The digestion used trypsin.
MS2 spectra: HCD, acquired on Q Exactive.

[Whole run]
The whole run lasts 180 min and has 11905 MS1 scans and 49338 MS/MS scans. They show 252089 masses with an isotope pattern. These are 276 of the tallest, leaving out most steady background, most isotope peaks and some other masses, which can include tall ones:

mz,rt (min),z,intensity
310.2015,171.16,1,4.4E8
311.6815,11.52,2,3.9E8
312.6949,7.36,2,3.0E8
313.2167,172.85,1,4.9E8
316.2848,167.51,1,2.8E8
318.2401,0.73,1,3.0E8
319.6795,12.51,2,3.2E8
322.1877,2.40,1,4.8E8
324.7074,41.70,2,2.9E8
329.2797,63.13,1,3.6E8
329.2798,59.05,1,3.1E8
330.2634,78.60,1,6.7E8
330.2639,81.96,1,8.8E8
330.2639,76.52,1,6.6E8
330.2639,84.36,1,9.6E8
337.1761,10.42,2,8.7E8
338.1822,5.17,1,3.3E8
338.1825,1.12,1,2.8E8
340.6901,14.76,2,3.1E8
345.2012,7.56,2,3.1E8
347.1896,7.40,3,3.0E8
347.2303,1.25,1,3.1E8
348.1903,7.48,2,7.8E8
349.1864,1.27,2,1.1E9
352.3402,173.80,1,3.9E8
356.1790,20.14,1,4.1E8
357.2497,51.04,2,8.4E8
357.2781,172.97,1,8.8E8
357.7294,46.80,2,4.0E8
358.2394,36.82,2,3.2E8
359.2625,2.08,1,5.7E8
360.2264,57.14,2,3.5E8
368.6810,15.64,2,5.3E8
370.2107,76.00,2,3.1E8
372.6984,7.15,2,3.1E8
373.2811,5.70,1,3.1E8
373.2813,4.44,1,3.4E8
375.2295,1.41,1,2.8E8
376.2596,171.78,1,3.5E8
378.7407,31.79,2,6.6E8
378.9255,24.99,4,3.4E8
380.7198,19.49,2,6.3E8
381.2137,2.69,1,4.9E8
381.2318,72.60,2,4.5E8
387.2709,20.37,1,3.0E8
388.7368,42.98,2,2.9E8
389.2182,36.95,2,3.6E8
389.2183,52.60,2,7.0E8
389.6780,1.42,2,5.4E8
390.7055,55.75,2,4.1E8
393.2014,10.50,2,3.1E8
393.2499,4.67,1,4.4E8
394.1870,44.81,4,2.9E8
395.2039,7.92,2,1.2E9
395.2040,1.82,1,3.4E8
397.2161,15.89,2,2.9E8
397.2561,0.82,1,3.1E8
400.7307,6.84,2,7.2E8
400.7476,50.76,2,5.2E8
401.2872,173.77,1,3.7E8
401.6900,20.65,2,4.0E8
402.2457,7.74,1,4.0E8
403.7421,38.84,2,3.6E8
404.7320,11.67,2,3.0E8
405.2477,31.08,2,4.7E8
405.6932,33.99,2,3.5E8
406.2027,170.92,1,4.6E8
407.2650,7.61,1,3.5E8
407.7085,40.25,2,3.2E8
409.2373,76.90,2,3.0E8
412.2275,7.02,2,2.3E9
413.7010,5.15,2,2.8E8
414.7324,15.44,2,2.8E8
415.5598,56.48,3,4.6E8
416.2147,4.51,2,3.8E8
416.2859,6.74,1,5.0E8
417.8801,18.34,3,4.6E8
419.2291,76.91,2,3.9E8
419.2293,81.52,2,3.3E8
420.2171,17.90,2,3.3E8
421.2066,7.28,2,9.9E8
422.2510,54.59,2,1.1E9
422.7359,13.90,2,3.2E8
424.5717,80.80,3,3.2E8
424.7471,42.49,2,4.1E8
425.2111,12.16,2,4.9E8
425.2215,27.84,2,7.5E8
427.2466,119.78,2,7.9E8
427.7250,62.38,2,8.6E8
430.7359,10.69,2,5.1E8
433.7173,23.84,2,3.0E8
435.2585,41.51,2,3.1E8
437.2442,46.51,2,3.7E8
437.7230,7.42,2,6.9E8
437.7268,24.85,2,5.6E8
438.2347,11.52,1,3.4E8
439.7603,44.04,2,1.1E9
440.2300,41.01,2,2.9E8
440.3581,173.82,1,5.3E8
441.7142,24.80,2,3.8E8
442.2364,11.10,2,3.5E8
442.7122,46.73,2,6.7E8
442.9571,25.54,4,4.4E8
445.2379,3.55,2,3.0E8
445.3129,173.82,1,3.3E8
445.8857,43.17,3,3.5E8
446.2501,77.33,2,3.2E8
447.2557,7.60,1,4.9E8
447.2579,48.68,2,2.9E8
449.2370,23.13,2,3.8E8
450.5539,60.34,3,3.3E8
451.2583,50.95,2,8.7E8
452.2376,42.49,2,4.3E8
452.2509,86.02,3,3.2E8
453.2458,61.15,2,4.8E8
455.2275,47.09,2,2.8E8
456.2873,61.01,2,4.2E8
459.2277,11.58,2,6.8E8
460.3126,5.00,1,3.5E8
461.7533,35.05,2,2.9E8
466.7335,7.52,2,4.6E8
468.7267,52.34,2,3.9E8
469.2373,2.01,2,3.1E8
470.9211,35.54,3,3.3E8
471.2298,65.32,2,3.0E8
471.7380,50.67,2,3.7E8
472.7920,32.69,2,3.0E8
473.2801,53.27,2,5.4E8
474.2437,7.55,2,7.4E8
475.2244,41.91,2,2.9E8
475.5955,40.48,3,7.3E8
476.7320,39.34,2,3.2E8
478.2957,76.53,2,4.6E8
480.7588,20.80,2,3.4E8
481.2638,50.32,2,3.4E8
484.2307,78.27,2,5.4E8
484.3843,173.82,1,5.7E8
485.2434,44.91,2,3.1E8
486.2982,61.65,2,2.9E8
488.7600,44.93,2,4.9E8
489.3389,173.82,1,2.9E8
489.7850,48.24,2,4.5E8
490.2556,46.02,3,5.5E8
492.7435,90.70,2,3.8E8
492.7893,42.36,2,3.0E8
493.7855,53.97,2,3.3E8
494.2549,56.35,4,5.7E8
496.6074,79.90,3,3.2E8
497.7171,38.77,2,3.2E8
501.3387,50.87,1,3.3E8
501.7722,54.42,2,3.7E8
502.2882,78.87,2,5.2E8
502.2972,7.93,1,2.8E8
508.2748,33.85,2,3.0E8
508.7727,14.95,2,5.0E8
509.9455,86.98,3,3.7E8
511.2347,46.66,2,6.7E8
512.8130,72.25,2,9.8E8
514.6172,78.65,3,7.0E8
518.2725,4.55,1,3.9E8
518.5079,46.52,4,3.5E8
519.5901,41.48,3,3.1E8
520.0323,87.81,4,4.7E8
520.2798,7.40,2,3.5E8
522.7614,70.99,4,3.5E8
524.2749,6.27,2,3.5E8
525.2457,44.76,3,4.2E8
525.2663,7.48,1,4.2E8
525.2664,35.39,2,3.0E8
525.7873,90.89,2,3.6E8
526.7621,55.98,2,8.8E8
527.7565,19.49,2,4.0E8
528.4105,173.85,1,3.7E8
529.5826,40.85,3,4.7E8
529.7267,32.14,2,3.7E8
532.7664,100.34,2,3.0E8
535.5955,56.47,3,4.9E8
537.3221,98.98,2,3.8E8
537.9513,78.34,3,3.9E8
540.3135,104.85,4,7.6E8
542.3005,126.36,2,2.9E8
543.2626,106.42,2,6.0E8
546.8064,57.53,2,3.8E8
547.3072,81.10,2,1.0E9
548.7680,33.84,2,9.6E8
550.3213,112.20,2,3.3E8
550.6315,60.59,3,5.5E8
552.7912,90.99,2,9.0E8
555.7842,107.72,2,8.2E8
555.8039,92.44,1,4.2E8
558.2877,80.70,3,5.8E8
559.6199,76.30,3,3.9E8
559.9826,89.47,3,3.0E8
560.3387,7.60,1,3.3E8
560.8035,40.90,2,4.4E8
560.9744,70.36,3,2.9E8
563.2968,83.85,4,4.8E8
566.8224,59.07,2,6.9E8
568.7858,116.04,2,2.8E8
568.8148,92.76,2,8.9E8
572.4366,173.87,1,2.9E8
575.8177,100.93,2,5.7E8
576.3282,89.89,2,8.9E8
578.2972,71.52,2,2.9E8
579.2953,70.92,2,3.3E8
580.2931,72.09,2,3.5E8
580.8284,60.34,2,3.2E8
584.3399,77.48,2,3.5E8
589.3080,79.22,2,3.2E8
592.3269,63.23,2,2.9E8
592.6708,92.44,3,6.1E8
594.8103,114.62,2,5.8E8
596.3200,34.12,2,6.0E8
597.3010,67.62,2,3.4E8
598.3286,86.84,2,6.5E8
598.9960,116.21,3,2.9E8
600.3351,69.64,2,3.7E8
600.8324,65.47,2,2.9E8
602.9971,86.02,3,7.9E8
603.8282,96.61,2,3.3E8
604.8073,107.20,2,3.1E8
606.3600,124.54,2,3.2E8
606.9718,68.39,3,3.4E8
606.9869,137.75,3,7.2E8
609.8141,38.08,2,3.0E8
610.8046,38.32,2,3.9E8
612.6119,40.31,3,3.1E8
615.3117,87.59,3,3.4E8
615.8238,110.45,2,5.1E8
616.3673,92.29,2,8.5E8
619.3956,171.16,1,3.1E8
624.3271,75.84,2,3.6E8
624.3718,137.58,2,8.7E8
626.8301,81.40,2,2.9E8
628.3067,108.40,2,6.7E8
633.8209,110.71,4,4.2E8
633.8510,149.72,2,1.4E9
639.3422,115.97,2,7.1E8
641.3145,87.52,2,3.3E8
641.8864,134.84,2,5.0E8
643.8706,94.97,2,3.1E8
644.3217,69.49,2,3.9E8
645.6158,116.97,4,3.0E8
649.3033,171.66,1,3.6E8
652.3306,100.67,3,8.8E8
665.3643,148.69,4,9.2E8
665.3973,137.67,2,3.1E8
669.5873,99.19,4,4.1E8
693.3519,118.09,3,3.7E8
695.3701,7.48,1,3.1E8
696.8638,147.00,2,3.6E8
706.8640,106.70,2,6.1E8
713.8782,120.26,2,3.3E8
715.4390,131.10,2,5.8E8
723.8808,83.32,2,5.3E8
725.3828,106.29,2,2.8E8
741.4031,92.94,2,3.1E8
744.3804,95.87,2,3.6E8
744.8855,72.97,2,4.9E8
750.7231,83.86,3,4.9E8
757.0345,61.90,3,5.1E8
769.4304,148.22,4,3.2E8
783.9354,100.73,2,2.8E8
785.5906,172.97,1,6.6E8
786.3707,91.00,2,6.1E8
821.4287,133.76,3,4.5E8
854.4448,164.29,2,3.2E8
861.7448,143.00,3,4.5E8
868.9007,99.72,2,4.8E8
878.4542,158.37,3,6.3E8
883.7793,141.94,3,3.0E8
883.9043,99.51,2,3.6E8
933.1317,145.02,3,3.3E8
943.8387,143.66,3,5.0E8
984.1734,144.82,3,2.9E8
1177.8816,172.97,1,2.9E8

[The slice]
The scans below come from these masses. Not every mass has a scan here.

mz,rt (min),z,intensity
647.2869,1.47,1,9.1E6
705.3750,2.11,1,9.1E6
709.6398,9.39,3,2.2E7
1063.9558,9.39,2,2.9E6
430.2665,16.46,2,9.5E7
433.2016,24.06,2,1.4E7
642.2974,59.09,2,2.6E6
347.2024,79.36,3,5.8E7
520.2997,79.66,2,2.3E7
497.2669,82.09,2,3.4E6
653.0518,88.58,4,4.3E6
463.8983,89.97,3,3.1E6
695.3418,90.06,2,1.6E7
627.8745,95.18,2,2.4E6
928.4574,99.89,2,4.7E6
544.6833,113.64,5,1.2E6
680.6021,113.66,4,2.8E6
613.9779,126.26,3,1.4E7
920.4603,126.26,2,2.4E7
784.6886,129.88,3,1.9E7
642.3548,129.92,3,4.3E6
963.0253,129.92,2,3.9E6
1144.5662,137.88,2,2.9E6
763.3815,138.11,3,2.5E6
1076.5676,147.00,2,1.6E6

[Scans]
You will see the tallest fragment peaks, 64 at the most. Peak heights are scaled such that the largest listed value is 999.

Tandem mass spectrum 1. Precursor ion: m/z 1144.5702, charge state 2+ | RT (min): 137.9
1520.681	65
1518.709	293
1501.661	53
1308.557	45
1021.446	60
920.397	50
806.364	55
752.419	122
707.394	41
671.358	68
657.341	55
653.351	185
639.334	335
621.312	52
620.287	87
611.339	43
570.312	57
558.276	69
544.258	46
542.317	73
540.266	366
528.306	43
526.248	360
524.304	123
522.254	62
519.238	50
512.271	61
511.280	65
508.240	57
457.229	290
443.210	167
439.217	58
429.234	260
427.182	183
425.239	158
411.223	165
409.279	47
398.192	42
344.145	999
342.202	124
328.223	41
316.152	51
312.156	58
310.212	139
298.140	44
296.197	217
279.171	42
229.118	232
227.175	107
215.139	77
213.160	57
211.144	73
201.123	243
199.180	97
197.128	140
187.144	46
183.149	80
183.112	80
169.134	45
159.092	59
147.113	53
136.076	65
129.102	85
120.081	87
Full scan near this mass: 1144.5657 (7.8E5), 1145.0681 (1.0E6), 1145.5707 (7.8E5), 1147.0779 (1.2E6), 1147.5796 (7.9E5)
Best hit: LDDILTVPLATDTNWTDEQK
Estimated probability: 99%
Assigned peaks:
* 344.145 = b3
* 1518.709 = y13
* 457.229 = b4
* 429.234 = a4
* 201.123 = a2
* 229.118 = b2
* 653.351 = b6-18
* 197.128 = int(VP)
* 310.212 = int(VPL)
* 342.202 = int(DIL)
* 752.419 = b7-18
* 227.175 = int(IL)
* 199.180 = int(IL-28)
* 620.287 = y5
* 129.102 = y1-18
* 183.149 = int(PL-28)
* 215.139 = int(LT)
* 542.317 = a5
* 211.144 = int(PL)
* 671.358 = b6
* 1021.446 = y8
* 159.092 = imm(W)
* 439.217 = b4-18
* 570.312 = b5
* 806.364 = y6
* 147.113 = y1
* 1501.661 = y13-17
* 316.152 = a3
* 920.397 = y7
* 519.238 = y4
* 187.144 = int(LT-28)
* 1308.557 = y11
* 169.134 = int(VP-28)
* 328.223 = int(ILT)

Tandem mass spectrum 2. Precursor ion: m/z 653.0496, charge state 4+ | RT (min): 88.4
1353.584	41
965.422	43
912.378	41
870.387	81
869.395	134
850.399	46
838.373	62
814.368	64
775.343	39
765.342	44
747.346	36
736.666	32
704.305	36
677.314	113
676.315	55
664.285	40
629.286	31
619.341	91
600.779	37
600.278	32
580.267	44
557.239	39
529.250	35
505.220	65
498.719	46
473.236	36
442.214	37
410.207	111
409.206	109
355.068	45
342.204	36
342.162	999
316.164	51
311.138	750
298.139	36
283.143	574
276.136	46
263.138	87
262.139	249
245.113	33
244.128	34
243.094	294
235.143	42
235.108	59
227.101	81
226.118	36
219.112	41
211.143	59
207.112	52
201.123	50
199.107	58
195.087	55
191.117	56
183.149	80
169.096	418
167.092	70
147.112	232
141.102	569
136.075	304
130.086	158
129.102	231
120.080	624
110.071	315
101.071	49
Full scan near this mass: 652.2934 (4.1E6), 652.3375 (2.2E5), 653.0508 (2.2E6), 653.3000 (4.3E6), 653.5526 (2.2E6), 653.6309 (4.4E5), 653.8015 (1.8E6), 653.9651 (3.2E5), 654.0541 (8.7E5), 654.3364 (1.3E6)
Best hit: PAFSFQGHPEASPGPHDC[+57.0215]APLFDK
Estimated probability: 90%
Assigned peaks:
* 120.080 = imm(F)
* 141.102 = a2
* 169.096 = b2
* 110.071 = imm(H)
* 262.139 = y2
* 147.112 = y1
* 129.102 = y1-18
* 130.086 = y1-17
* 869.395 = y16^2
* 677.314 = b13^2
* 409.206 = y3
* 619.341 = y5
* 227.101 = int(PE)
* 183.149 = int(PL-28)
* 167.092 = int(GH-28)
* 814.368 = y22^3
* 211.143 = int(PL)
* 235.108 = int(FS)
* 199.107 = int(PE-28)
* 191.117 = int(AF-28)
* 195.087 = int(GH)
* 207.112 = int(FS-28)
* 316.164 = b3
* 101.071 = imm(Q)
* 765.342 = y21^3
* 219.112 = int(AF)
* 664.285 = b19^3
* 600.779 = y10^2 13C
* 298.139 = int(PEA)
* 747.346 = y14-18^2
* 473.236 = int(PLFD)
* 244.128 = y2-18
* 245.113 = y2-17
* 600.278 = y10^2

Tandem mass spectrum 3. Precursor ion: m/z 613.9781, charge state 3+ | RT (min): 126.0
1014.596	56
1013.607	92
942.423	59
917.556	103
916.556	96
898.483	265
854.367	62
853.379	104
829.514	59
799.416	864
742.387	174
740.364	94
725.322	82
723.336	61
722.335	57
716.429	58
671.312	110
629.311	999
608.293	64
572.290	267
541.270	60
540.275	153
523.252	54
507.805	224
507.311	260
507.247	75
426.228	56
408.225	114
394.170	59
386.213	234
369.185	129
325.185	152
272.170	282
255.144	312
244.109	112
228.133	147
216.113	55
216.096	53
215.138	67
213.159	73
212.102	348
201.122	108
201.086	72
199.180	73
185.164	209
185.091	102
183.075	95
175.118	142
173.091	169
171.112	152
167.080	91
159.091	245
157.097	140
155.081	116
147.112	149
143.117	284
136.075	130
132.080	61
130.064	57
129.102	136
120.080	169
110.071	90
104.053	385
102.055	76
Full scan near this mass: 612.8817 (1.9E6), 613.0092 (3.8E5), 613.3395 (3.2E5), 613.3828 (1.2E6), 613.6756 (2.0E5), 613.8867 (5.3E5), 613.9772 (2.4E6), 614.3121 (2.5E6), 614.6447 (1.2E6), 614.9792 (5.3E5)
Best hit: EAPNLTNMAVGLGWNPR
Estimated probability: 99%
Assigned peaks:
* 629.311 = y5
* 799.416 = y7
* 104.053 = imm(M)
* 212.102 = int(PN)
* 255.144 = y2-17
* 143.117 = int(AV-28)
* 272.170 = y2
* 572.290 = y4
* 898.483 = y8
* 159.091 = imm(W)
* 386.213 = y3
* 742.387 = y6
* 173.091 = a2
* 540.275 = int(PNLTN)
* 325.185 = int(PNL)
* 171.112 = int(AV)
* 228.133 = int(NL)
* 175.118 = y1
* 157.097 = int(VG)
* 129.102 = int(VG-28)
* 369.185 = y3-17
* 244.109 = int(GW)
* 671.312 = int(PNLTNM)
* 853.379 = b8-18
* 183.075 = b2-18
* 102.055 = a1
* 507.247 = b5-18
* 201.086 = b2
* 215.138 = int(LT)
* 608.293 = prec-17^3
* 854.367 = b8-17
* 723.336 = b7-17
* 394.170 = b4-18
* 942.423 = b9
* 722.335 = b7-18
* 216.113 = int(GW-28)
* 216.096 = int(TN)

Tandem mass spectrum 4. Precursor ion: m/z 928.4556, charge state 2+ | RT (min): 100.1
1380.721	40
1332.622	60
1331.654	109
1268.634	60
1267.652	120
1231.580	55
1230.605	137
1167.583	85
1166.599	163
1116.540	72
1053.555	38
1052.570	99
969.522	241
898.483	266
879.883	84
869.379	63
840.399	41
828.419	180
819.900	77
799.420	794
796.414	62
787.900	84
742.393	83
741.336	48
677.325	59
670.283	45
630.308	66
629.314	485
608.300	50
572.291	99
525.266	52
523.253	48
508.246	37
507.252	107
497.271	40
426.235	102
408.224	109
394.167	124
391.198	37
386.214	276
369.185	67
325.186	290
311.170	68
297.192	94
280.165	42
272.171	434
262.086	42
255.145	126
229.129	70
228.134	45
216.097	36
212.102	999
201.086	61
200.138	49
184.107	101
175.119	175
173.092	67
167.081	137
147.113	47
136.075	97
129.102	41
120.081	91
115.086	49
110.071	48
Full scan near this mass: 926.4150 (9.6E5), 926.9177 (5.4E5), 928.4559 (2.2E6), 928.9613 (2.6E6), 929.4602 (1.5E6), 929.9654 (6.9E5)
Compared with scan 3, the neutral mass is about 15.98 Da heavier. The peaks in common include scan 3's y1, y2, y3, y4, y5, y6, y7 and y8.
Best hit: EAPNLTNM[+15.9949]AVGLGWNPR
Estimated probability: 99%
Assigned peaks:
* 212.102 = int(PN)
* 799.420 = y7
* 629.314 = y5
* 272.171 = y2
* 325.186 = int(PNL)
* 386.214 = y3
* 898.483 = y8
* 969.522 = y9
* 828.419 = y15^2
* 175.119 = y1
* 1166.599 = y11-64
* 1230.605 = y11
* 255.145 = y2-17
* 394.167 = b4-18
* 1267.652 = y12-64
* 1331.654 = y12
* 507.252 = b5-18
* 426.235 = int(PNLT)
* 184.107 = int(PN-28)
* 572.291 = y4
* 742.393 = y6
* 819.900 = y15-17^2
* 173.092 = a2
* 369.185 = y3-17
* 869.379 = b8-18
* 796.414 = y15-64^2
* 201.086 = b2
* 525.266 = b5
* 608.300 = b6-18
* 200.138 = int(NL-28)
* 228.134 = int(NL)
* 262.086 = int(NM[+15.9949])
* 497.271 = a5
* 508.246 = b5-17
* 216.097 = int(TN)

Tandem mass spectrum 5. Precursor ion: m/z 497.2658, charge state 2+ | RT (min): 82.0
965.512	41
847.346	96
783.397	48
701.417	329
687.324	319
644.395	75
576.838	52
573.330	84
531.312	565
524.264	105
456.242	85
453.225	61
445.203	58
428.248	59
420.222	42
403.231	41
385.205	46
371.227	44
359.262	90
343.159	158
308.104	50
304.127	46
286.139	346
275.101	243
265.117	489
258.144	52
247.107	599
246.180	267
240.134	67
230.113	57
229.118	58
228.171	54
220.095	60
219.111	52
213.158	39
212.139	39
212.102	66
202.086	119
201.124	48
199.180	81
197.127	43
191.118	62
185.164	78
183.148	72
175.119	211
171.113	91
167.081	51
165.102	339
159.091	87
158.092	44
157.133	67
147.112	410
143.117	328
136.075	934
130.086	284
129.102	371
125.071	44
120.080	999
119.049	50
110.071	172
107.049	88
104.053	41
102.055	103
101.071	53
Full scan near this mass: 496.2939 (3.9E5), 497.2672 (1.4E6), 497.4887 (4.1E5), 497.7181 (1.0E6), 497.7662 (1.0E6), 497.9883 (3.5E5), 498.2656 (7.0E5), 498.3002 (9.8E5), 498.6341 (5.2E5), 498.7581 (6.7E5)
Best hit: EYGLGDIVK
Estimated probability: 98%
Assigned peaks:
* 136.075 = imm(Y)
* 531.312 = y5
* 265.117 = a2
* 147.112 = y1
* 129.102 = y1-18
* 286.139 = int(LGD)
* 701.417 = y7
* 130.086 = y1-17
* 246.180 = y2
* 275.101 = b2-18
* 343.159 = int(GLGD)
* 102.055 = a1
* 359.262 = y3
* 644.395 = y6
* 445.203 = b4-18
* 228.171 = y2-18
* 385.205 = int(GDIV)

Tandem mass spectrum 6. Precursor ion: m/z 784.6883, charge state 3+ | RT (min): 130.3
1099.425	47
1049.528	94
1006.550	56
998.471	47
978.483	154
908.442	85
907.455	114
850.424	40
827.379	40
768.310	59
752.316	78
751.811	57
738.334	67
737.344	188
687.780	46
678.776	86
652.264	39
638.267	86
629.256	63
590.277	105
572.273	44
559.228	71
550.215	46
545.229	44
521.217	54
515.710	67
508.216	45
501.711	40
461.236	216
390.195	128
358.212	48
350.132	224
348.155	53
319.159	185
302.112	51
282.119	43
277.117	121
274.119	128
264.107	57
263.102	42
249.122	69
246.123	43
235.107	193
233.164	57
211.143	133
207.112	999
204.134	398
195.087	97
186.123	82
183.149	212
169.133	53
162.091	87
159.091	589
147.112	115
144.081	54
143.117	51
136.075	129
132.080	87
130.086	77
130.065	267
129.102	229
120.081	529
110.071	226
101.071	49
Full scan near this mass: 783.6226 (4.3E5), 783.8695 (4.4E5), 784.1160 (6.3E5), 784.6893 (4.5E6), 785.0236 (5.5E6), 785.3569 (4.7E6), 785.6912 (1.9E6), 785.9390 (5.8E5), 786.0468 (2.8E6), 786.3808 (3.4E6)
Best hit: not identified

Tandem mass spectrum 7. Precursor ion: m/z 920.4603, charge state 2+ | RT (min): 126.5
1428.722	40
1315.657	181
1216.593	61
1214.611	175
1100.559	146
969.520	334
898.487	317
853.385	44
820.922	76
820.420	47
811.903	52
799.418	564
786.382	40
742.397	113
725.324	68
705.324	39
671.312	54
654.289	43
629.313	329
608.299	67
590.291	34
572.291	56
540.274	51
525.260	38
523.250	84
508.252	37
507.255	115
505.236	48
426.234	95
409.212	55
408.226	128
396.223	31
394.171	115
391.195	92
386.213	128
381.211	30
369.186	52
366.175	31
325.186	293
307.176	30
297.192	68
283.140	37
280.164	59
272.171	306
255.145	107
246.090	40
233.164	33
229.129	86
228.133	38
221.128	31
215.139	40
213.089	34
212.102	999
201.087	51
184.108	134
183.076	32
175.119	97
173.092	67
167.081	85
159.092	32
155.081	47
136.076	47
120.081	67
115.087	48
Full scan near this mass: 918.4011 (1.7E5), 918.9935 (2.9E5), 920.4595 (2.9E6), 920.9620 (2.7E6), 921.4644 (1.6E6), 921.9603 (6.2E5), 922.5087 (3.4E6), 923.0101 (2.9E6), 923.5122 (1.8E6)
Same neutral mass as scan 3, at another charge. Recurring here: scan 3's y1, y2, y3, y4, y5, y6, y7 and y8.
Best hit: EAPNLTNMAVGLGWNPR
Estimated probability: 99%
Assigned peaks:
* 212.102 = int(PN)
* 799.418 = y7
* 969.520 = y9
* 629.313 = y5
* 898.487 = y8
* 272.171 = y2
* 325.186 = int(PNL)
* 1315.657 = y12
* 1214.611 = y11
* 1100.559 = y10
* 184.108 = int(PN-28)
* 386.213 = y3
* 507.255 = b5-18
* 394.171 = b4-18
* 742.397 = y6
* 255.145 = y2-17
* 175.119 = y1
* 426.234 = int(PNLT)
* 820.922 = y15^2 13C
* 173.092 = a2
* 608.299 = b6-18
* 572.291 = y4
* 671.312 = int(PNLTNM)
* 369.186 = y3-17
* 811.903 = y15-17^2
* 540.274 = int(PNLTN)
* 201.087 = b2
* 820.420 = y15^2
* 853.385 = b8-18
* 215.139 = int(LT)
* 246.090 = int(NM)
* 1428.722 = y13
* 525.260 = b5
* 228.133 = int(NL)
* 283.140 = int(APN)
* 183.076 = b2-18
* 159.092 = imm(W)
* 396.223 = int(APNL)

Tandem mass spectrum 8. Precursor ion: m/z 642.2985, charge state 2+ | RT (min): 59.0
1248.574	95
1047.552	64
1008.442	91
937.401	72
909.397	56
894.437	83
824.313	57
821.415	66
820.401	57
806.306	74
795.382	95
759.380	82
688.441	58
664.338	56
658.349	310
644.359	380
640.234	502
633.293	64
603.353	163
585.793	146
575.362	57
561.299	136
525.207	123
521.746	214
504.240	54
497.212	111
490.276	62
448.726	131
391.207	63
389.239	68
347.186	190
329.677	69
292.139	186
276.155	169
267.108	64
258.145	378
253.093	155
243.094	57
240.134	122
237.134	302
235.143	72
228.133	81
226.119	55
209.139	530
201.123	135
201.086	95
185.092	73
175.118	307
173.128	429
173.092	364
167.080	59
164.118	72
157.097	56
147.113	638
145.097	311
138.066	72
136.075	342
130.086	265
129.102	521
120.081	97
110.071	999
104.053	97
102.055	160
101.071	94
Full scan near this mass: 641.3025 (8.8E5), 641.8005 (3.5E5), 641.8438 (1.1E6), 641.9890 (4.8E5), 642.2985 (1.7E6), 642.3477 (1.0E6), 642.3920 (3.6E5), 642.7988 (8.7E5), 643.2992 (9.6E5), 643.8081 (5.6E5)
Best hit: [-17.0265]-QFEHDPSLAEK
Estimated probability: 99%
Assigned peaks:
* 110.071 = imm(H)
* 147.113 = y1
* 129.102 = y1-18
* 640.234 = b5
* 644.359 = y6
* 258.145 = y2-18
* 130.086 = y1-17
* 347.186 = y3
* 276.155 = y2
* 102.055 = imm(E)
* 448.726 = y8^2
* 525.207 = b4
* 497.212 = a4
* 120.081 = imm(F)
* 101.071 = imm(Q)
* 1008.442 = b9
* 759.380 = y7
* 806.306 = b7-18
* 937.401 = b8
* 633.293 = prec-18^2
* 824.313 = b7
* 504.240 = y9-18^2

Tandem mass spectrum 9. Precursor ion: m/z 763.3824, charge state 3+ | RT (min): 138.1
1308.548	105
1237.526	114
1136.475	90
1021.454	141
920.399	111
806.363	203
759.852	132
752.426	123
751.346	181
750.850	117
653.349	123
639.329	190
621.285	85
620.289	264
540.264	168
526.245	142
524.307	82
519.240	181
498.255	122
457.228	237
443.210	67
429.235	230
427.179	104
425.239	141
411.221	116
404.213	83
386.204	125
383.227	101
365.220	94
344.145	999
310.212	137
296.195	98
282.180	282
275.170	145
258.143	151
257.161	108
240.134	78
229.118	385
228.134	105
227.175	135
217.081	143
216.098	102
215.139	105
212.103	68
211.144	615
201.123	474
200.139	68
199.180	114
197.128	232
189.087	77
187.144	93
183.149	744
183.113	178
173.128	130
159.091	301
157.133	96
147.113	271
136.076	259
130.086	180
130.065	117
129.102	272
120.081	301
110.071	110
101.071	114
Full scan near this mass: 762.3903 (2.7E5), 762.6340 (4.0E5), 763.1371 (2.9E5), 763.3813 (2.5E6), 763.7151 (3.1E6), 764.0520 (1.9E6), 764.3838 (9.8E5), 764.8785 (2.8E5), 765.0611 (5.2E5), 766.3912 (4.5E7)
The same neutral mass as scan 1, in a different charge state and at about the same time. The peaks in common include scan 1's b4, y1, y4, y5, y6, y7, y8 and y11.
Best hit: LDDILTVPLATDTNWTDEQK
Estimated probability: 99%
Assigned peaks:
* 344.145 = b3
* 183.149 = int(PL-28)
* 211.144 = int(PL)
* 201.123 = a2
* 229.118 = b2
* 159.091 = imm(W)
* 282.180 = int(PLA)
* 129.102 = y1-18
* 147.113 = y1
* 620.289 = y5
* 457.228 = b4
* 197.128 = int(VP)
* 429.235 = a4
* 806.363 = y6
* 519.240 = y4
* 751.346 = y13-17^2
* 130.086 = y1-17
* 258.143 = y2-17
* 275.170 = y2
* 217.081 = int(TD)
* 1021.454 = y8
* 310.212 = int(VPL)
* 227.175 = int(IL)
* 759.852 = y13^2
* 386.204 = y3-18
* 752.426 = b7-18
* 653.349 = b6-18
* 498.255 = int(PLATD)
* 750.850 = y13-18^2
* 101.071 = imm(Q)
* 199.180 = int(IL-28)
* 1237.526 = y10
* 920.399 = y7
* 257.161 = y2-18
* 215.139 = int(LT)
* 1308.548 = y11
* 216.098 = int(TN)
* 383.227 = int(PLAT)
* 187.144 = int(LT-28)
* 1136.475 = y9
* 404.213 = y3
* 189.087 = int(TD-28)

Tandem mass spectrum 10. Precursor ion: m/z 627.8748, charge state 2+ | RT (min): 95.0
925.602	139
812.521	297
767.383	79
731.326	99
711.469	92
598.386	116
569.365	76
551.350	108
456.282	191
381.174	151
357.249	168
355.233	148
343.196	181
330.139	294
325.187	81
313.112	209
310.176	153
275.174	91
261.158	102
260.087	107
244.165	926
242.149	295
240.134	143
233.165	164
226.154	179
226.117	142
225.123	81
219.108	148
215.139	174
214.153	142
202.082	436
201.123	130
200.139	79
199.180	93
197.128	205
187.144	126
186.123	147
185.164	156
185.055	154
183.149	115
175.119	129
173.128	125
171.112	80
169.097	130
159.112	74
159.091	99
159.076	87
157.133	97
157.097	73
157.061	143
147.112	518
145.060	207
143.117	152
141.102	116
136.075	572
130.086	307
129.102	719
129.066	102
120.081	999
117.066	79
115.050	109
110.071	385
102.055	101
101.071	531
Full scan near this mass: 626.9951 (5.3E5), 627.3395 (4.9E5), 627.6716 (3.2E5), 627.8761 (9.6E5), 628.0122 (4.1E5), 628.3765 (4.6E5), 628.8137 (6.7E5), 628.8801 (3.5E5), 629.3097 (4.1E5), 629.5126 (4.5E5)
Best hit: SNQLTIQLLPK
Estimated probability: 99%
Assigned peaks:
* 244.165 = y2
* 129.102 = y1-18
* 101.071 = imm(Q)
* 147.112 = y1
* 202.082 = b2
* 130.086 = y1-17
* 812.521 = y7
* 330.139 = b3
* 313.112 = b3-17
* 456.282 = int(QLTI)
* 343.196 = int(QLT)
* 226.154 = y2-18
* 357.249 = y3
* 185.055 = b2-17
* 355.233 = int(IQL)
* 925.602 = y8
* 598.386 = y5
* 711.469 = y6
* 325.187 = int(QLT-18)

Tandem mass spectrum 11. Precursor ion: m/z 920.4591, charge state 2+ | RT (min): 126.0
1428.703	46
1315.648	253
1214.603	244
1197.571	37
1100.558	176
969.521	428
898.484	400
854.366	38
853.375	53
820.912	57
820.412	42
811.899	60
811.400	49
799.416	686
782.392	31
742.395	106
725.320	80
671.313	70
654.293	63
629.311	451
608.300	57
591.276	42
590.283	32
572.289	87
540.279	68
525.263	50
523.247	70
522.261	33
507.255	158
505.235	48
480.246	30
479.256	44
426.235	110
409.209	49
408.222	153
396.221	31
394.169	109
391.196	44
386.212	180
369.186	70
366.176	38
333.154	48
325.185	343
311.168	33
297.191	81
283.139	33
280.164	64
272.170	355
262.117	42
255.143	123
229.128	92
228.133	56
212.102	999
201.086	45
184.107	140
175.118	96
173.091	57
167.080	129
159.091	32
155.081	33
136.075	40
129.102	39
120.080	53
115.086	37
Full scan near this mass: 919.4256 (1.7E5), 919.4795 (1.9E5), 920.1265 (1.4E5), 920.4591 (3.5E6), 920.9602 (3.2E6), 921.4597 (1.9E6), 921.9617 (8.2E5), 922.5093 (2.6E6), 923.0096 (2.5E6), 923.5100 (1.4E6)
The same precursor as scan 7. Shared peaks include that scan's y6, y7, y8, y9, y10, y11, y12 and y15^2.
Best hit: EAPNLTNMAVGLGWNPR
Estimated probability: 99%
Assigned peaks:
* 212.102 = int(PN)
* 799.416 = y7
* 629.311 = y5
* 969.521 = y9
* 898.484 = y8
* 272.170 = y2
* 325.185 = int(PNL)
* 1315.648 = y12
* 1214.603 = y11
* 386.212 = y3
* 1100.558 = y10
* 507.255 = b5-18
* 184.107 = int(PN-28)
* 255.143 = y2-17
* 426.235 = int(PNLT)
* 394.169 = b4-18
* 742.395 = y6
* 175.118 = y1
* 572.289 = y4
* 369.186 = y3-17
* 671.313 = int(PNLTNM)
* 811.899 = y15-17^2
* 608.300 = b6-18
* 820.912 = y15^2 13C
* 173.091 = a2
* 228.133 = int(NL)
* 853.375 = b8-18
* 525.263 = b5
* 201.086 = b2
* 820.412 = y15^2
* 854.366 = b8-17
* 1197.571 = y11-17
* 283.139 = int(APN)
* 159.091 = imm(W)
* 396.221 = int(APNL)
* 782.392 = y7-17

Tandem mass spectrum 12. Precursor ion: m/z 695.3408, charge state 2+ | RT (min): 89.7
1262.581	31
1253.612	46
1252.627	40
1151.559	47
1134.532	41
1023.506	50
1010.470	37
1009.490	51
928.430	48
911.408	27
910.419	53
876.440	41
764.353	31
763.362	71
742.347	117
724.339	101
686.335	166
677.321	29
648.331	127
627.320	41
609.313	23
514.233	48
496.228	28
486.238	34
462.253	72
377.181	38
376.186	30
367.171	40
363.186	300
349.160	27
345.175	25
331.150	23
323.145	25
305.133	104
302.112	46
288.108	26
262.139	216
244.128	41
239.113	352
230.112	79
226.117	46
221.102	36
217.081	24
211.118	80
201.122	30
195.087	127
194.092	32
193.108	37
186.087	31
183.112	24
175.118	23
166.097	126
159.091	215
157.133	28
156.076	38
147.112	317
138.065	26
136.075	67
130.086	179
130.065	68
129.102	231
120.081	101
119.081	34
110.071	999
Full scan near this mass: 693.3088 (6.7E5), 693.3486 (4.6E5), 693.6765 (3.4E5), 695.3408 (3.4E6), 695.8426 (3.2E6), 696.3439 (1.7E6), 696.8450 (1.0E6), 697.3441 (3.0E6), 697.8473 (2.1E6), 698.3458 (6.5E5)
Best hit: HTQFIDWVTDK
Estimated probability: 99%
Assigned peaks:
* 110.071 = imm(H)
* 239.113 = b2
* 147.112 = y1
* 363.186 = y3
* 129.102 = y1-18
* 262.139 = y2
* 159.091 = imm(W)
* 130.086 = y1-17
* 686.335 = prec-18^2
* 648.331 = y5
* 742.347 = b6
* 120.081 = imm(F)
* 724.339 = b6-18
* 211.118 = a2
* 230.112 = int(TQ)
* 462.253 = y4
* 763.362 = y6
* 910.419 = b7-18
* 1009.490 = b8-18
* 1023.506 = y8
* 928.430 = b7
* 514.233 = b4
* 1151.559 = y9
* 302.112 = int(DW)
* 244.128 = y2-18
* 1134.532 = y9-17
* 876.440 = y7
* 627.320 = b5
* 367.171 = b3
* 377.181 = int(TQF)
* 1010.470 = b8-17
* 221.102 = b2-18
* 201.122 = int(VT)
* 376.186 = int(FID)
* 496.228 = b4-18
* 349.160 = b3-18
* 911.408 = b7-17
* 345.175 = y3-18
* 183.112 = int(VT-18)
* 217.081 = int(TD)
* 609.313 = b5-18

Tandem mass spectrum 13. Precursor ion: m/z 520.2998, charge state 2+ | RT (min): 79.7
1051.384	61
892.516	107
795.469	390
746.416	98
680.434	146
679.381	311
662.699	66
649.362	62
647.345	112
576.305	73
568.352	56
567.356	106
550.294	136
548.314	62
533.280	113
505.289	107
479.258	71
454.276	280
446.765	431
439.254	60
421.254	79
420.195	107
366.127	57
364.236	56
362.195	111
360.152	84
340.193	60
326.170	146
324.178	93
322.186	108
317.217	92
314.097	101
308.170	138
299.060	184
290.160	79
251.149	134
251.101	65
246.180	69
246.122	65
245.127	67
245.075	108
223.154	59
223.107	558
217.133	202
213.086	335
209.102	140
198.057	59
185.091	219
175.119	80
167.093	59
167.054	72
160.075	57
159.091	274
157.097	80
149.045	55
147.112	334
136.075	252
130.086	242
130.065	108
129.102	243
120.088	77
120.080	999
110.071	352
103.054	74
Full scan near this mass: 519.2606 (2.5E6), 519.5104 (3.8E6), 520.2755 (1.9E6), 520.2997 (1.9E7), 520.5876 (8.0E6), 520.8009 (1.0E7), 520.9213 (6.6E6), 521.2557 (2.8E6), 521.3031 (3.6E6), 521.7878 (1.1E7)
Best hit: FPDIIHAVK
Estimated probability: 99%
Assigned peaks:
* 120.080 = imm(F)
* 446.765 = y8^2
* 795.469 = y7
* 110.071 = imm(H)
* 213.086 = int(PD)
* 147.112 = y1
* 454.276 = y4
* 129.102 = y1-18
* 130.086 = y1-17
* 185.091 = int(PD-28)
* 217.133 = a2
* 680.434 = y6
* 326.170 = int(PDI)
* 209.102 = int(HA)
* 308.170 = int(HAV)
* 251.149 = int(IH)
* 647.345 = int(PDIIHA)
* 362.195 = b6^2
* 322.186 = int(IHA)
* 892.516 = y8
* 567.356 = y5
* 317.217 = y3
* 360.152 = b3
* 421.254 = int(IHAV)
* 479.258 = int(DIIH)
* 246.180 = y2
* 245.127 = b2
* 439.254 = int(PDII)
* 223.154 = int(IH-28)

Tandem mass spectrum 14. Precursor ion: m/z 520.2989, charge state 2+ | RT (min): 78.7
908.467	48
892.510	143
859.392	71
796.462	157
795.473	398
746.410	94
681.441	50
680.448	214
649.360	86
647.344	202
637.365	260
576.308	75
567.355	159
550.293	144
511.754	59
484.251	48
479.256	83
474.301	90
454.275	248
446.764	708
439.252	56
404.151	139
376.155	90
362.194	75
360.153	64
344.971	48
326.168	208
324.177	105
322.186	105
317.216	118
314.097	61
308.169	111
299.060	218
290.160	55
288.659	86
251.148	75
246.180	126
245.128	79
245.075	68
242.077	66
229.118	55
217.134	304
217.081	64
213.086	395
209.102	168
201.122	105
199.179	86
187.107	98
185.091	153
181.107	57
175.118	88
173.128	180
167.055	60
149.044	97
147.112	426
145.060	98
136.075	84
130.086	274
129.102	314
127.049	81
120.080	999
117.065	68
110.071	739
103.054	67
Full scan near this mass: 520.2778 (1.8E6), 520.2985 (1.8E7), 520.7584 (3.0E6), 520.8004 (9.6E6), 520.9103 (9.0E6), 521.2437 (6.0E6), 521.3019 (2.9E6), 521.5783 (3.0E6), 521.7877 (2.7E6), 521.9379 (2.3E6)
Same precursor as scan 13. The peaks in common include scan 13's y2, y3, y4, y5, y6, y7, y8 and y8^2.
Best hit: FPDIIHAVK
Estimated probability: 99%
Assigned peaks:
* 120.080 = imm(F)
* 110.071 = imm(H)
* 446.764 = y8^2
* 147.112 = y1
* 795.473 = y7
* 213.086 = int(PD)
* 129.102 = y1-18
* 217.134 = a2
* 130.086 = y1-17
* 454.275 = y4
* 680.448 = y6
* 326.168 = int(PDI)
* 647.344 = int(PDIIHA)
* 209.102 = int(HA)
* 567.355 = y5
* 185.091 = int(PD-28)
* 892.510 = y8
* 246.180 = y2
* 317.216 = y3
* 308.169 = int(HAV)
* 201.122 = int(DI-28)
* 322.186 = int(IHA)
* 479.256 = int(DIIH)
* 245.128 = b2
* 576.308 = int(PDIIH)
* 362.194 = b6^2
* 251.148 = int(IH)
* 360.153 = b3
* 181.107 = int(HA-28)
* 439.252 = int(PDII)
* 229.118 = int(DI)

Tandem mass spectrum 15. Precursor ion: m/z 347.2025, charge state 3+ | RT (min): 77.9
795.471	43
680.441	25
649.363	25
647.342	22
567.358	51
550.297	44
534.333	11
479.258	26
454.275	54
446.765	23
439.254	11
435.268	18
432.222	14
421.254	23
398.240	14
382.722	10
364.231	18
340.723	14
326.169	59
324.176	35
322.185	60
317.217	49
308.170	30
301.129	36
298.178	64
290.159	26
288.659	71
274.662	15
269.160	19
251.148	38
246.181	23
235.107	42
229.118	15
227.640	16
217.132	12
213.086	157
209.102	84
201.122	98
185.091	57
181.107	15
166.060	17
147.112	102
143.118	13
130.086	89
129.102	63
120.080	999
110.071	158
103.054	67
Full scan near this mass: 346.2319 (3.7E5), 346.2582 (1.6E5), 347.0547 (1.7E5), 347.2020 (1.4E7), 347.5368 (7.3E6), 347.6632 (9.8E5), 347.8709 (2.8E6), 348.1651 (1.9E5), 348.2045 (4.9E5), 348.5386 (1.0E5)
The same neutral mass as scan 13, at another charge, but 2 min earlier. The peaks in common include scan 13's y1, y2, y3, y4, y5, y6, y7 and y8^2.
Best hit: FPDIIHAVK
Estimated probability: 99%
Assigned peaks:
* 120.080 = imm(F)
* 110.071 = imm(H)
* 213.086 = int(PD)
* 147.112 = y1
* 201.122 = int(DI-28)
* 130.086 = y1-17
* 209.102 = int(HA)
* 298.178 = y8^3
* 129.102 = y1-18
* 322.185 = int(IHA)
* 326.169 = int(PDI)
* 185.091 = int(PD-28)
* 454.275 = y4
* 567.358 = y5
* 317.217 = y3
* 795.471 = y7
* 251.148 = int(IH)
* 308.170 = int(HAV)
* 479.258 = int(DIIH)
* 680.441 = y6
* 246.181 = y2
* 446.765 = y8^2
* 421.254 = int(IHAV)
* 364.231 = int(IIH)
* 435.268 = int(IIHA)
* 227.640 = y4^2
* 229.118 = int(DI)
* 181.107 = int(HA-28)
* 340.723 = y6^2
* 398.240 = y7^2
* 217.132 = a2
* 439.254 = int(PDII)

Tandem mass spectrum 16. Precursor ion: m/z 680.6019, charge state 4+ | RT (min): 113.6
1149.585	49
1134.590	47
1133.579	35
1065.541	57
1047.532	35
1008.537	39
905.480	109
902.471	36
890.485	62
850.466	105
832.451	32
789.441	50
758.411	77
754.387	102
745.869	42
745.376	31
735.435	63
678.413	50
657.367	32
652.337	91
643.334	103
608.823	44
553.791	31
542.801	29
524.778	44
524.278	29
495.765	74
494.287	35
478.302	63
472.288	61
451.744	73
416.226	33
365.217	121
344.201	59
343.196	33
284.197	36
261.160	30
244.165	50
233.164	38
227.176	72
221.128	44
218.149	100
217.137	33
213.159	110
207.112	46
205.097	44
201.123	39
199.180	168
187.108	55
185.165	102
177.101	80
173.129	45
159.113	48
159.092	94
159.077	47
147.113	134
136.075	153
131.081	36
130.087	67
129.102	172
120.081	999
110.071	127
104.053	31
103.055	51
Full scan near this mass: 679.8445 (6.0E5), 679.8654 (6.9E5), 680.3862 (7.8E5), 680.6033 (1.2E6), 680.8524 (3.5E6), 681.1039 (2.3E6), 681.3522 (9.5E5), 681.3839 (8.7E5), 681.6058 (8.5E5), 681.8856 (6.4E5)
Best hit: KVDHLTHAISNSFGFGGTN[+0.9840]GSLLFAK
Estimated probability: 98%
Assigned peaks:
* 120.081 = imm(F)
* 129.102 = y1-18
* 199.180 = int(LL-28)
* 147.113 = y1
* 110.071 = imm(H)
* 365.217 = y3
* 850.466 = y8
* 643.334 = b12-18^2
* 754.387 = b14^2
* 218.149 = y2
* 652.337 = b12^2
* 177.101 = int(FG-28)
* 495.765 = y10-18^2
* 451.744 = b8^2
* 227.176 = int(LL)
* 130.087 = y1-17
* 478.302 = y4
* 735.435 = y7
* 1065.541 = y11
* 678.413 = y6
* 159.077 = int(GT)
* 608.823 = b11^2
* 205.097 = int(FG)
* 745.869 = b14-17^2
* 1008.537 = y10
* 201.123 = y2-17
* 233.164 = int(LF-28)
* 902.471 = b8
* 131.081 = int(GT-28)
* 1047.532 = y11-18
* 416.226 = b7^2
* 343.196 = b3
* 832.451 = y8-18
* 745.376 = b14-18^2
* 261.160 = int(LF)
* 542.801 = b10-18^2
* 524.278 = y11-18^2

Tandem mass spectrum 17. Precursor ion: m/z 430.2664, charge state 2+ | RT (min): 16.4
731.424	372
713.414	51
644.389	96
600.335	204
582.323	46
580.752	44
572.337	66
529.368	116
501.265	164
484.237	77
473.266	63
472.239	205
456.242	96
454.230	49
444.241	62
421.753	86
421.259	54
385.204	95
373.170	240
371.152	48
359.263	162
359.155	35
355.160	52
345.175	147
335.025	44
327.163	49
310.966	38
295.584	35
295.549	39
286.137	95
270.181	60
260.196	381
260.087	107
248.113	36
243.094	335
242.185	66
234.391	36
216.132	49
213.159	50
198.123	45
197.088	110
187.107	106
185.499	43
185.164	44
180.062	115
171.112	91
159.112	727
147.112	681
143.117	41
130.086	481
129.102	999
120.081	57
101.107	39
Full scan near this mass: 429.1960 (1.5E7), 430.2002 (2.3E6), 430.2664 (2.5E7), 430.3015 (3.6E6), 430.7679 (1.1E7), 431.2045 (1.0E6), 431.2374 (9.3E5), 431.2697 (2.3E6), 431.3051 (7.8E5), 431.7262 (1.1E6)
Best hit: KSDGIVIK
Estimated probability: 99%
Assigned peaks:
* 129.102 = y1-18
* 147.112 = y1
* 130.086 = y1-17
* 260.196 = y2
* 731.424 = y7
* 373.170 = int(SDGI)
* 600.335 = b6
* 501.265 = b5
* 359.263 = y3
* 529.368 = y5
* 260.087 = int(SDG)
* 644.389 = y6
* 385.204 = int(DGIV)
* 286.137 = int(DGI)
* 171.112 = int(GI)
* 421.753 = prec-17^2
* 484.237 = b5-17
* 572.337 = a6
* 242.185 = y2-18
* 473.266 = a5
* 270.181 = int(GIV)
* 421.259 = prec-18^2
* 713.414 = b7
* 213.159 = int(IV)
* 216.132 = b2
* 371.152 = b4-17
* 582.323 = b6-18
* 198.123 = b2-18
* 185.164 = int(IV-28)
* 143.117 = int(GI-28)
* 101.107 = a1

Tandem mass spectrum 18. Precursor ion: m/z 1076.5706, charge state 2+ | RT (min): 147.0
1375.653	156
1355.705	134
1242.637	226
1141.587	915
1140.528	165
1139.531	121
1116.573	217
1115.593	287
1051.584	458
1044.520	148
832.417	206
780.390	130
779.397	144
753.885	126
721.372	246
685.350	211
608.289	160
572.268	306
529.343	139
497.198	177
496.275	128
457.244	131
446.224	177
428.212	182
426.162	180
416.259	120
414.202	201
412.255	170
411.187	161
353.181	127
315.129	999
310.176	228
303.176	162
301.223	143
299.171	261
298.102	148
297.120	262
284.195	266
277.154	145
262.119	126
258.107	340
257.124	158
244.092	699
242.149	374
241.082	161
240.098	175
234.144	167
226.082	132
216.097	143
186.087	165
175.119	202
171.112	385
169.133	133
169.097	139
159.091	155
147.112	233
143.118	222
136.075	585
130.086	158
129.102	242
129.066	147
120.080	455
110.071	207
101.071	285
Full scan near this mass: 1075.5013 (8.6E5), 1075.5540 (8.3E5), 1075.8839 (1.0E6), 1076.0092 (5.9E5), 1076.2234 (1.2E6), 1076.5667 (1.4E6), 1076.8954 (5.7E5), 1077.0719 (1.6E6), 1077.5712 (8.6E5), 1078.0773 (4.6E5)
Best hit: LGLQEGQALTPPTFELFYK
Estimated probability: 99%
Assigned peaks:
* 315.129 = int(QEG)
* 1141.587 = y9
* 136.075 = imm(Y)
* 120.080 = imm(F)
* 171.112 = b2
* 572.268 = int(PPTFE)
* 101.071 = imm(Q)
* 284.195 = b3
* 297.120 = int(QEG-18)
* 299.171 = int(GLQ)
* 129.102 = y1-18
* 147.112 = y1
* 310.176 = y2
* 1242.637 = y10
* 143.118 = a2
* 685.350 = int(PPTFEL)
* 428.212 = int(GLQE)
* 412.255 = b4
* 130.086 = y1-17
* 257.124 = int(GQA)
* 779.397 = b8-18
* 1355.705 = y11
* 457.244 = y3
* 780.390 = b8-17

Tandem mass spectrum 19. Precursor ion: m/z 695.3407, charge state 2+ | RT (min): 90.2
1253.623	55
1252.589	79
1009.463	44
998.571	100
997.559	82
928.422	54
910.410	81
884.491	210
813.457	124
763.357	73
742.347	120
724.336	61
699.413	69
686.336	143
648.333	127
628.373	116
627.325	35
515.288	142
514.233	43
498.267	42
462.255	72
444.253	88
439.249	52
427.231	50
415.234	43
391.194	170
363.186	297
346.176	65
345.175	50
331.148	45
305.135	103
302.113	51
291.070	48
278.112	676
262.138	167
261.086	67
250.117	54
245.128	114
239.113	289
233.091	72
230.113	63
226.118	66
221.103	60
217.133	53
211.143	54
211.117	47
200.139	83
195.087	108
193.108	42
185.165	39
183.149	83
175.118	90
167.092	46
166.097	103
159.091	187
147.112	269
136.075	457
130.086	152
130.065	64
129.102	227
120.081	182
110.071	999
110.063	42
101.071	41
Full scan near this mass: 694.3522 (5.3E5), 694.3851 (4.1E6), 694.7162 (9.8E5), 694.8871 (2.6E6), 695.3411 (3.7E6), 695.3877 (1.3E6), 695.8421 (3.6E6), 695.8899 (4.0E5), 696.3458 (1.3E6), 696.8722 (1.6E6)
The same precursor as scan 12. Shared peaks include that scan's b6, b7, y1, y2, y3, y4, y5 and y6.
Best hit: HTQFIDWVTDK
Estimated probability: 99%
Assigned peaks:
* 110.071 = imm(H)
* 363.186 = y3
* 239.113 = b2
* 147.112 = y1
* 129.102 = y1-18
* 159.091 = imm(W)
* 120.081 = imm(F)
* 262.138 = y2
* 130.086 = y1-17
* 686.336 = prec-18^2
* 648.333 = y5
* 742.347 = b6
* 910.410 = b7-18
* 763.357 = y6
* 462.255 = y4
* 230.113 = int(TQ)
* 724.336 = b6-18
* 221.103 = b2-18
* 928.422 = b7
* 302.113 = int(DW)
* 345.175 = y3-18
* 211.117 = a2
* 514.233 = b4
* 101.071 = imm(Q)
* 627.325 = b5

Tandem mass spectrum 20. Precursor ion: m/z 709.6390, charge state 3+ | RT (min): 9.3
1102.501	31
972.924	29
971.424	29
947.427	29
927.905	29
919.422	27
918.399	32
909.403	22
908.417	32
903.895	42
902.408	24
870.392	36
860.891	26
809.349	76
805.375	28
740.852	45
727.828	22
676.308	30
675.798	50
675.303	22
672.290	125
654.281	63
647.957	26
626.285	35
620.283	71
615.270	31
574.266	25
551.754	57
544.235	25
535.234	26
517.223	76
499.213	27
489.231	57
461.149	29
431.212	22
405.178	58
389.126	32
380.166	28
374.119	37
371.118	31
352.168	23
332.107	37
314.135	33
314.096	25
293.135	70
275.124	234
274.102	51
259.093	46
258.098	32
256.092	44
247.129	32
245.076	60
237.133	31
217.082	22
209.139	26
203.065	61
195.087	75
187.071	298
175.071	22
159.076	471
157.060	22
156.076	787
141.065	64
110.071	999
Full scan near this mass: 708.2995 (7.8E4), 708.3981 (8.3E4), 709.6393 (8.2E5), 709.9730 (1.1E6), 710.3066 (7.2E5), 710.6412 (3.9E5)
Best hit: DASDEELQHGHVHGAGGHHH
Estimated probability: 99%
Assigned peaks:
* 110.071 = imm(H)
* 156.076 = y1
* 159.076 = a2
* 187.071 = b2
* 275.124 = y2-18
* 672.290 = y7
* 809.349 = y8
* 195.087 = int(HG)
* 620.283 = y12^2
* 293.135 = y2
* 203.065 = int(SD)
* 245.076 = int(DE)
* 405.178 = y8^2
* 551.754 = y11^2
* 274.102 = b3
* 675.798 = y13-17^2
* 259.093 = int(EE)
* 740.852 = y14^2
* 256.092 = b3-18
* 332.107 = int(SDE)
* 374.119 = int(DEE)
* 908.417 = y9
* 918.399 = y17-18^2
* 389.126 = b4
* 237.133 = int(HV)
* 615.270 = y6
* 371.118 = b4-18
* 1102.501 = y11
* 461.149 = int(SDEE)
* 805.375 = y15^2
* 860.891 = y16-18^2
* 209.139 = int(HV-28)
* 314.096 = int(SDE-18)
* 544.235 = y5
* 175.071 = int(SD-28)
* 217.082 = int(DE-28)
* 431.212 = int(HGHV)

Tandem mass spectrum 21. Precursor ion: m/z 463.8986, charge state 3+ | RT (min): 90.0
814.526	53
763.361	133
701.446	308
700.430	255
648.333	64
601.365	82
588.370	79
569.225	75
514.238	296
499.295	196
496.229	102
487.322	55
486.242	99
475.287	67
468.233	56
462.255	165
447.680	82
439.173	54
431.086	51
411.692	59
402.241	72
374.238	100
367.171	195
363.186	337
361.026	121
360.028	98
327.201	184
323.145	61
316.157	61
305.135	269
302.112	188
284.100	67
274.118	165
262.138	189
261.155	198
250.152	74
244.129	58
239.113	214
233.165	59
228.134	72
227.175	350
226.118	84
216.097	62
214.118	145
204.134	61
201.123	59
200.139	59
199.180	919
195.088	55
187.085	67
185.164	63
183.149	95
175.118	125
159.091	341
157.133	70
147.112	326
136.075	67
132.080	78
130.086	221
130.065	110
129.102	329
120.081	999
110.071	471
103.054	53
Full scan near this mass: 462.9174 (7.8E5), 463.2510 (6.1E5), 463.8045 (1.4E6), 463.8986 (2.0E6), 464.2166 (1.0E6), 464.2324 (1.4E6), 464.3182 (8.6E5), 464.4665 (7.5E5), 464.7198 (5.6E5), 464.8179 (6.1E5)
Same neutral mass as scan 12, at another charge and at about the same time. Recurring here: scan 12's b3, b4, y1, y2, y3, y4, y5 and y6.
Best hit: HTQFIDWVTDK
Estimated probability: 99%
Assigned peaks:
* 120.081 = imm(F)
* 110.071 = imm(H)
* 159.091 = imm(W)
* 363.186 = y3
* 129.102 = y1-18
* 147.112 = y1
* 514.238 = b4
* 130.086 = y1-17
* 239.113 = b2
* 367.171 = b3
* 262.138 = y2
* 302.112 = int(DW)
* 274.118 = int(DW-28)
* 462.255 = y4
* 763.361 = y6
* 496.229 = b4-18
* 486.242 = a4
* 648.333 = y5
* 316.157 = y5-17^2
* 201.123 = int(VT)
* 244.129 = y2-18

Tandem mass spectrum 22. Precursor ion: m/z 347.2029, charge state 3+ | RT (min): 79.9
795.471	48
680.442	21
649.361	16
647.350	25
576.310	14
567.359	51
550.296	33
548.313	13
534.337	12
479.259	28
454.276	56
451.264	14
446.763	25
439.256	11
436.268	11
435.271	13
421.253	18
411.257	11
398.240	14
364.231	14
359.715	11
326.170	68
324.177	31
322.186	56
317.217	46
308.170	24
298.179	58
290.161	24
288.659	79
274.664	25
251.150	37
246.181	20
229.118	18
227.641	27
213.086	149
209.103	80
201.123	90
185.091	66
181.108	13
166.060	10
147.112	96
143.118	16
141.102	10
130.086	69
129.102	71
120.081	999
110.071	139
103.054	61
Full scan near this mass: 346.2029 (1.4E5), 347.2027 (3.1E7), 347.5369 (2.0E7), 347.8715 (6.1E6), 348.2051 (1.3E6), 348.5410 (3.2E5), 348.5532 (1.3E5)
Same precursor as scan 15, but 2 min later. Shared peaks include that scan's y4, y4^2, y5, y6, y7, y7^2, y8^2 and y8^3.
Best hit: FPDIIHAVK
Estimated probability: 99%
Assigned peaks:
* 120.081 = imm(F)
* 213.086 = int(PD)
* 110.071 = imm(H)
* 147.112 = y1
* 201.123 = int(DI-28)
* 209.103 = int(HA)
* 129.102 = y1-18
* 130.086 = y1-17
* 326.170 = int(PDI)
* 185.091 = int(PD-28)
* 298.179 = y8^3
* 322.186 = int(IHA)
* 454.276 = y4
* 567.359 = y5
* 795.471 = y7
* 317.217 = y3
* 251.150 = int(IH)
* 479.259 = int(DIIH)
* 227.641 = y4^2
* 446.763 = y8^2
* 647.350 = int(PDIIHA)
* 308.170 = int(HAV)
* 680.442 = y6
* 246.181 = y2
* 421.253 = int(IHAV)
* 229.118 = int(DI)
* 364.231 = int(IIH)
* 398.240 = y7^2
* 576.310 = int(PDIIH)
* 435.271 = int(IIHA)
* 181.108 = int(HA-28)
* 436.268 = y4-18
* 439.256 = int(PDII)

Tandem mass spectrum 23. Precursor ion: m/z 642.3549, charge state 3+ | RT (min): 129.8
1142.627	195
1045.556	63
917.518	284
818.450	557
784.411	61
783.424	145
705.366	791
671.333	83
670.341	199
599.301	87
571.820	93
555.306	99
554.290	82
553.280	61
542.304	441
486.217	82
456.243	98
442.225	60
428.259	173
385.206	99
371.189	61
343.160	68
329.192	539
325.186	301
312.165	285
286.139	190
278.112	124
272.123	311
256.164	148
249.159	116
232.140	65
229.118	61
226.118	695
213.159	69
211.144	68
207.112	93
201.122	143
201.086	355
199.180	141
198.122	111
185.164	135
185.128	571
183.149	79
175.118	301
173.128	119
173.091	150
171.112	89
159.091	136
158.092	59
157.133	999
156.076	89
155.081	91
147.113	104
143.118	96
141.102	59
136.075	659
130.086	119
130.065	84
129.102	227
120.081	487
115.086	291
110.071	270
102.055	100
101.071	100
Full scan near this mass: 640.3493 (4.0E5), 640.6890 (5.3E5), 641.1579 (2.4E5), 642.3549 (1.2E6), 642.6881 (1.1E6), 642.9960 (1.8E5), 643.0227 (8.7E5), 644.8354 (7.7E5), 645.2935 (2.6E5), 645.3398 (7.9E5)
Best hit: AIAEAVDIPQVLYNVPGR
Estimated probability: 99%
Assigned peaks:
* 157.133 = a2
* 705.366 = y6
* 226.118 = int(PQ)
* 136.075 = imm(Y)
* 185.128 = b2
* 818.450 = y7
* 329.192 = y3
* 542.304 = y5
* 201.086 = int(AE)
* 272.123 = int(AEA)
* 175.118 = y1
* 325.186 = int(PQV)
* 312.165 = y3-17
* 917.518 = y8
* 670.341 = b7
* 1142.627 = y10
* 286.139 = int(AVD)
* 428.259 = y4
* 173.091 = int(AE-28)
* 256.164 = b3
* 783.424 = b8
* 201.122 = int(DI-28)
* 185.164 = int(VL-28)
* 278.112 = int(YN)
* 198.122 = int(PQ-28)
* 101.071 = imm(Q)
* 102.055 = imm(E)
* 385.206 = b4
* 456.243 = b5
* 143.118 = int(AV-28)
* 571.820 = y10^2
* 155.081 = int(PG)
* 171.112 = int(AV)
* 183.149 = int(IP-28)
* 213.159 = int(VL)
* 211.144 = int(IP)
* 232.140 = y2
* 229.118 = int(DI)
* 371.189 = int(AEAV)
* 158.092 = y1-17

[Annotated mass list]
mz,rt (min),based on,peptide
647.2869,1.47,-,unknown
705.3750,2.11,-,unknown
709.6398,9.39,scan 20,DASDEELQHGHVHGAGGHHH
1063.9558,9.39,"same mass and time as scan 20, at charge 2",DASDEELQHGHVHGAGGHHH
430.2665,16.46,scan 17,KSDGIVIK
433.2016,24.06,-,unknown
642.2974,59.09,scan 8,[-17.0265]-QFEHDPSLAEK
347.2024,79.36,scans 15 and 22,FPDIIHAVK
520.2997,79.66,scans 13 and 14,FPDIIHAVK
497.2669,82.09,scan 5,EYGLGDIVK
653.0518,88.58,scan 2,PAFSFQGHPEASPGPHDC[+57.0215]APLFDK
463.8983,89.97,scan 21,HTQFIDWVTDK
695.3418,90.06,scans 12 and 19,HTQFIDWVTDK
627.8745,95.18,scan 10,SNQLTIQLLPK
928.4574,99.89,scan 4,EAPNLTNM[+15.9949]AVGLGWNPR
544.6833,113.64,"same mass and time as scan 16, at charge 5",KVDHLTHAISNSFGFGGTN[+0.9840]GSLLFAK
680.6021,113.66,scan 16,KVDHLTHAISNSFGFGGTN[+0.9840]GSLLFAK
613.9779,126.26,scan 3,EAPNLTNMAVGLGWNPR
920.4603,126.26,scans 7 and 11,EAPNLTNMAVGLGWNPR
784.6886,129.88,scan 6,unknown
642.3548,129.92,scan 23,AIAEAVDIPQVLYNVPGR
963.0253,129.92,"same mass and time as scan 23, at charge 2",AIAEAVDIPQVLYNVPGR
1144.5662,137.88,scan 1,LDDILTVPLATDTNWTDEQK
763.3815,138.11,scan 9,LDDILTVPLATDTNWTDEQK
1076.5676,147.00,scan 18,LGLQEGQALTPPTFELFYK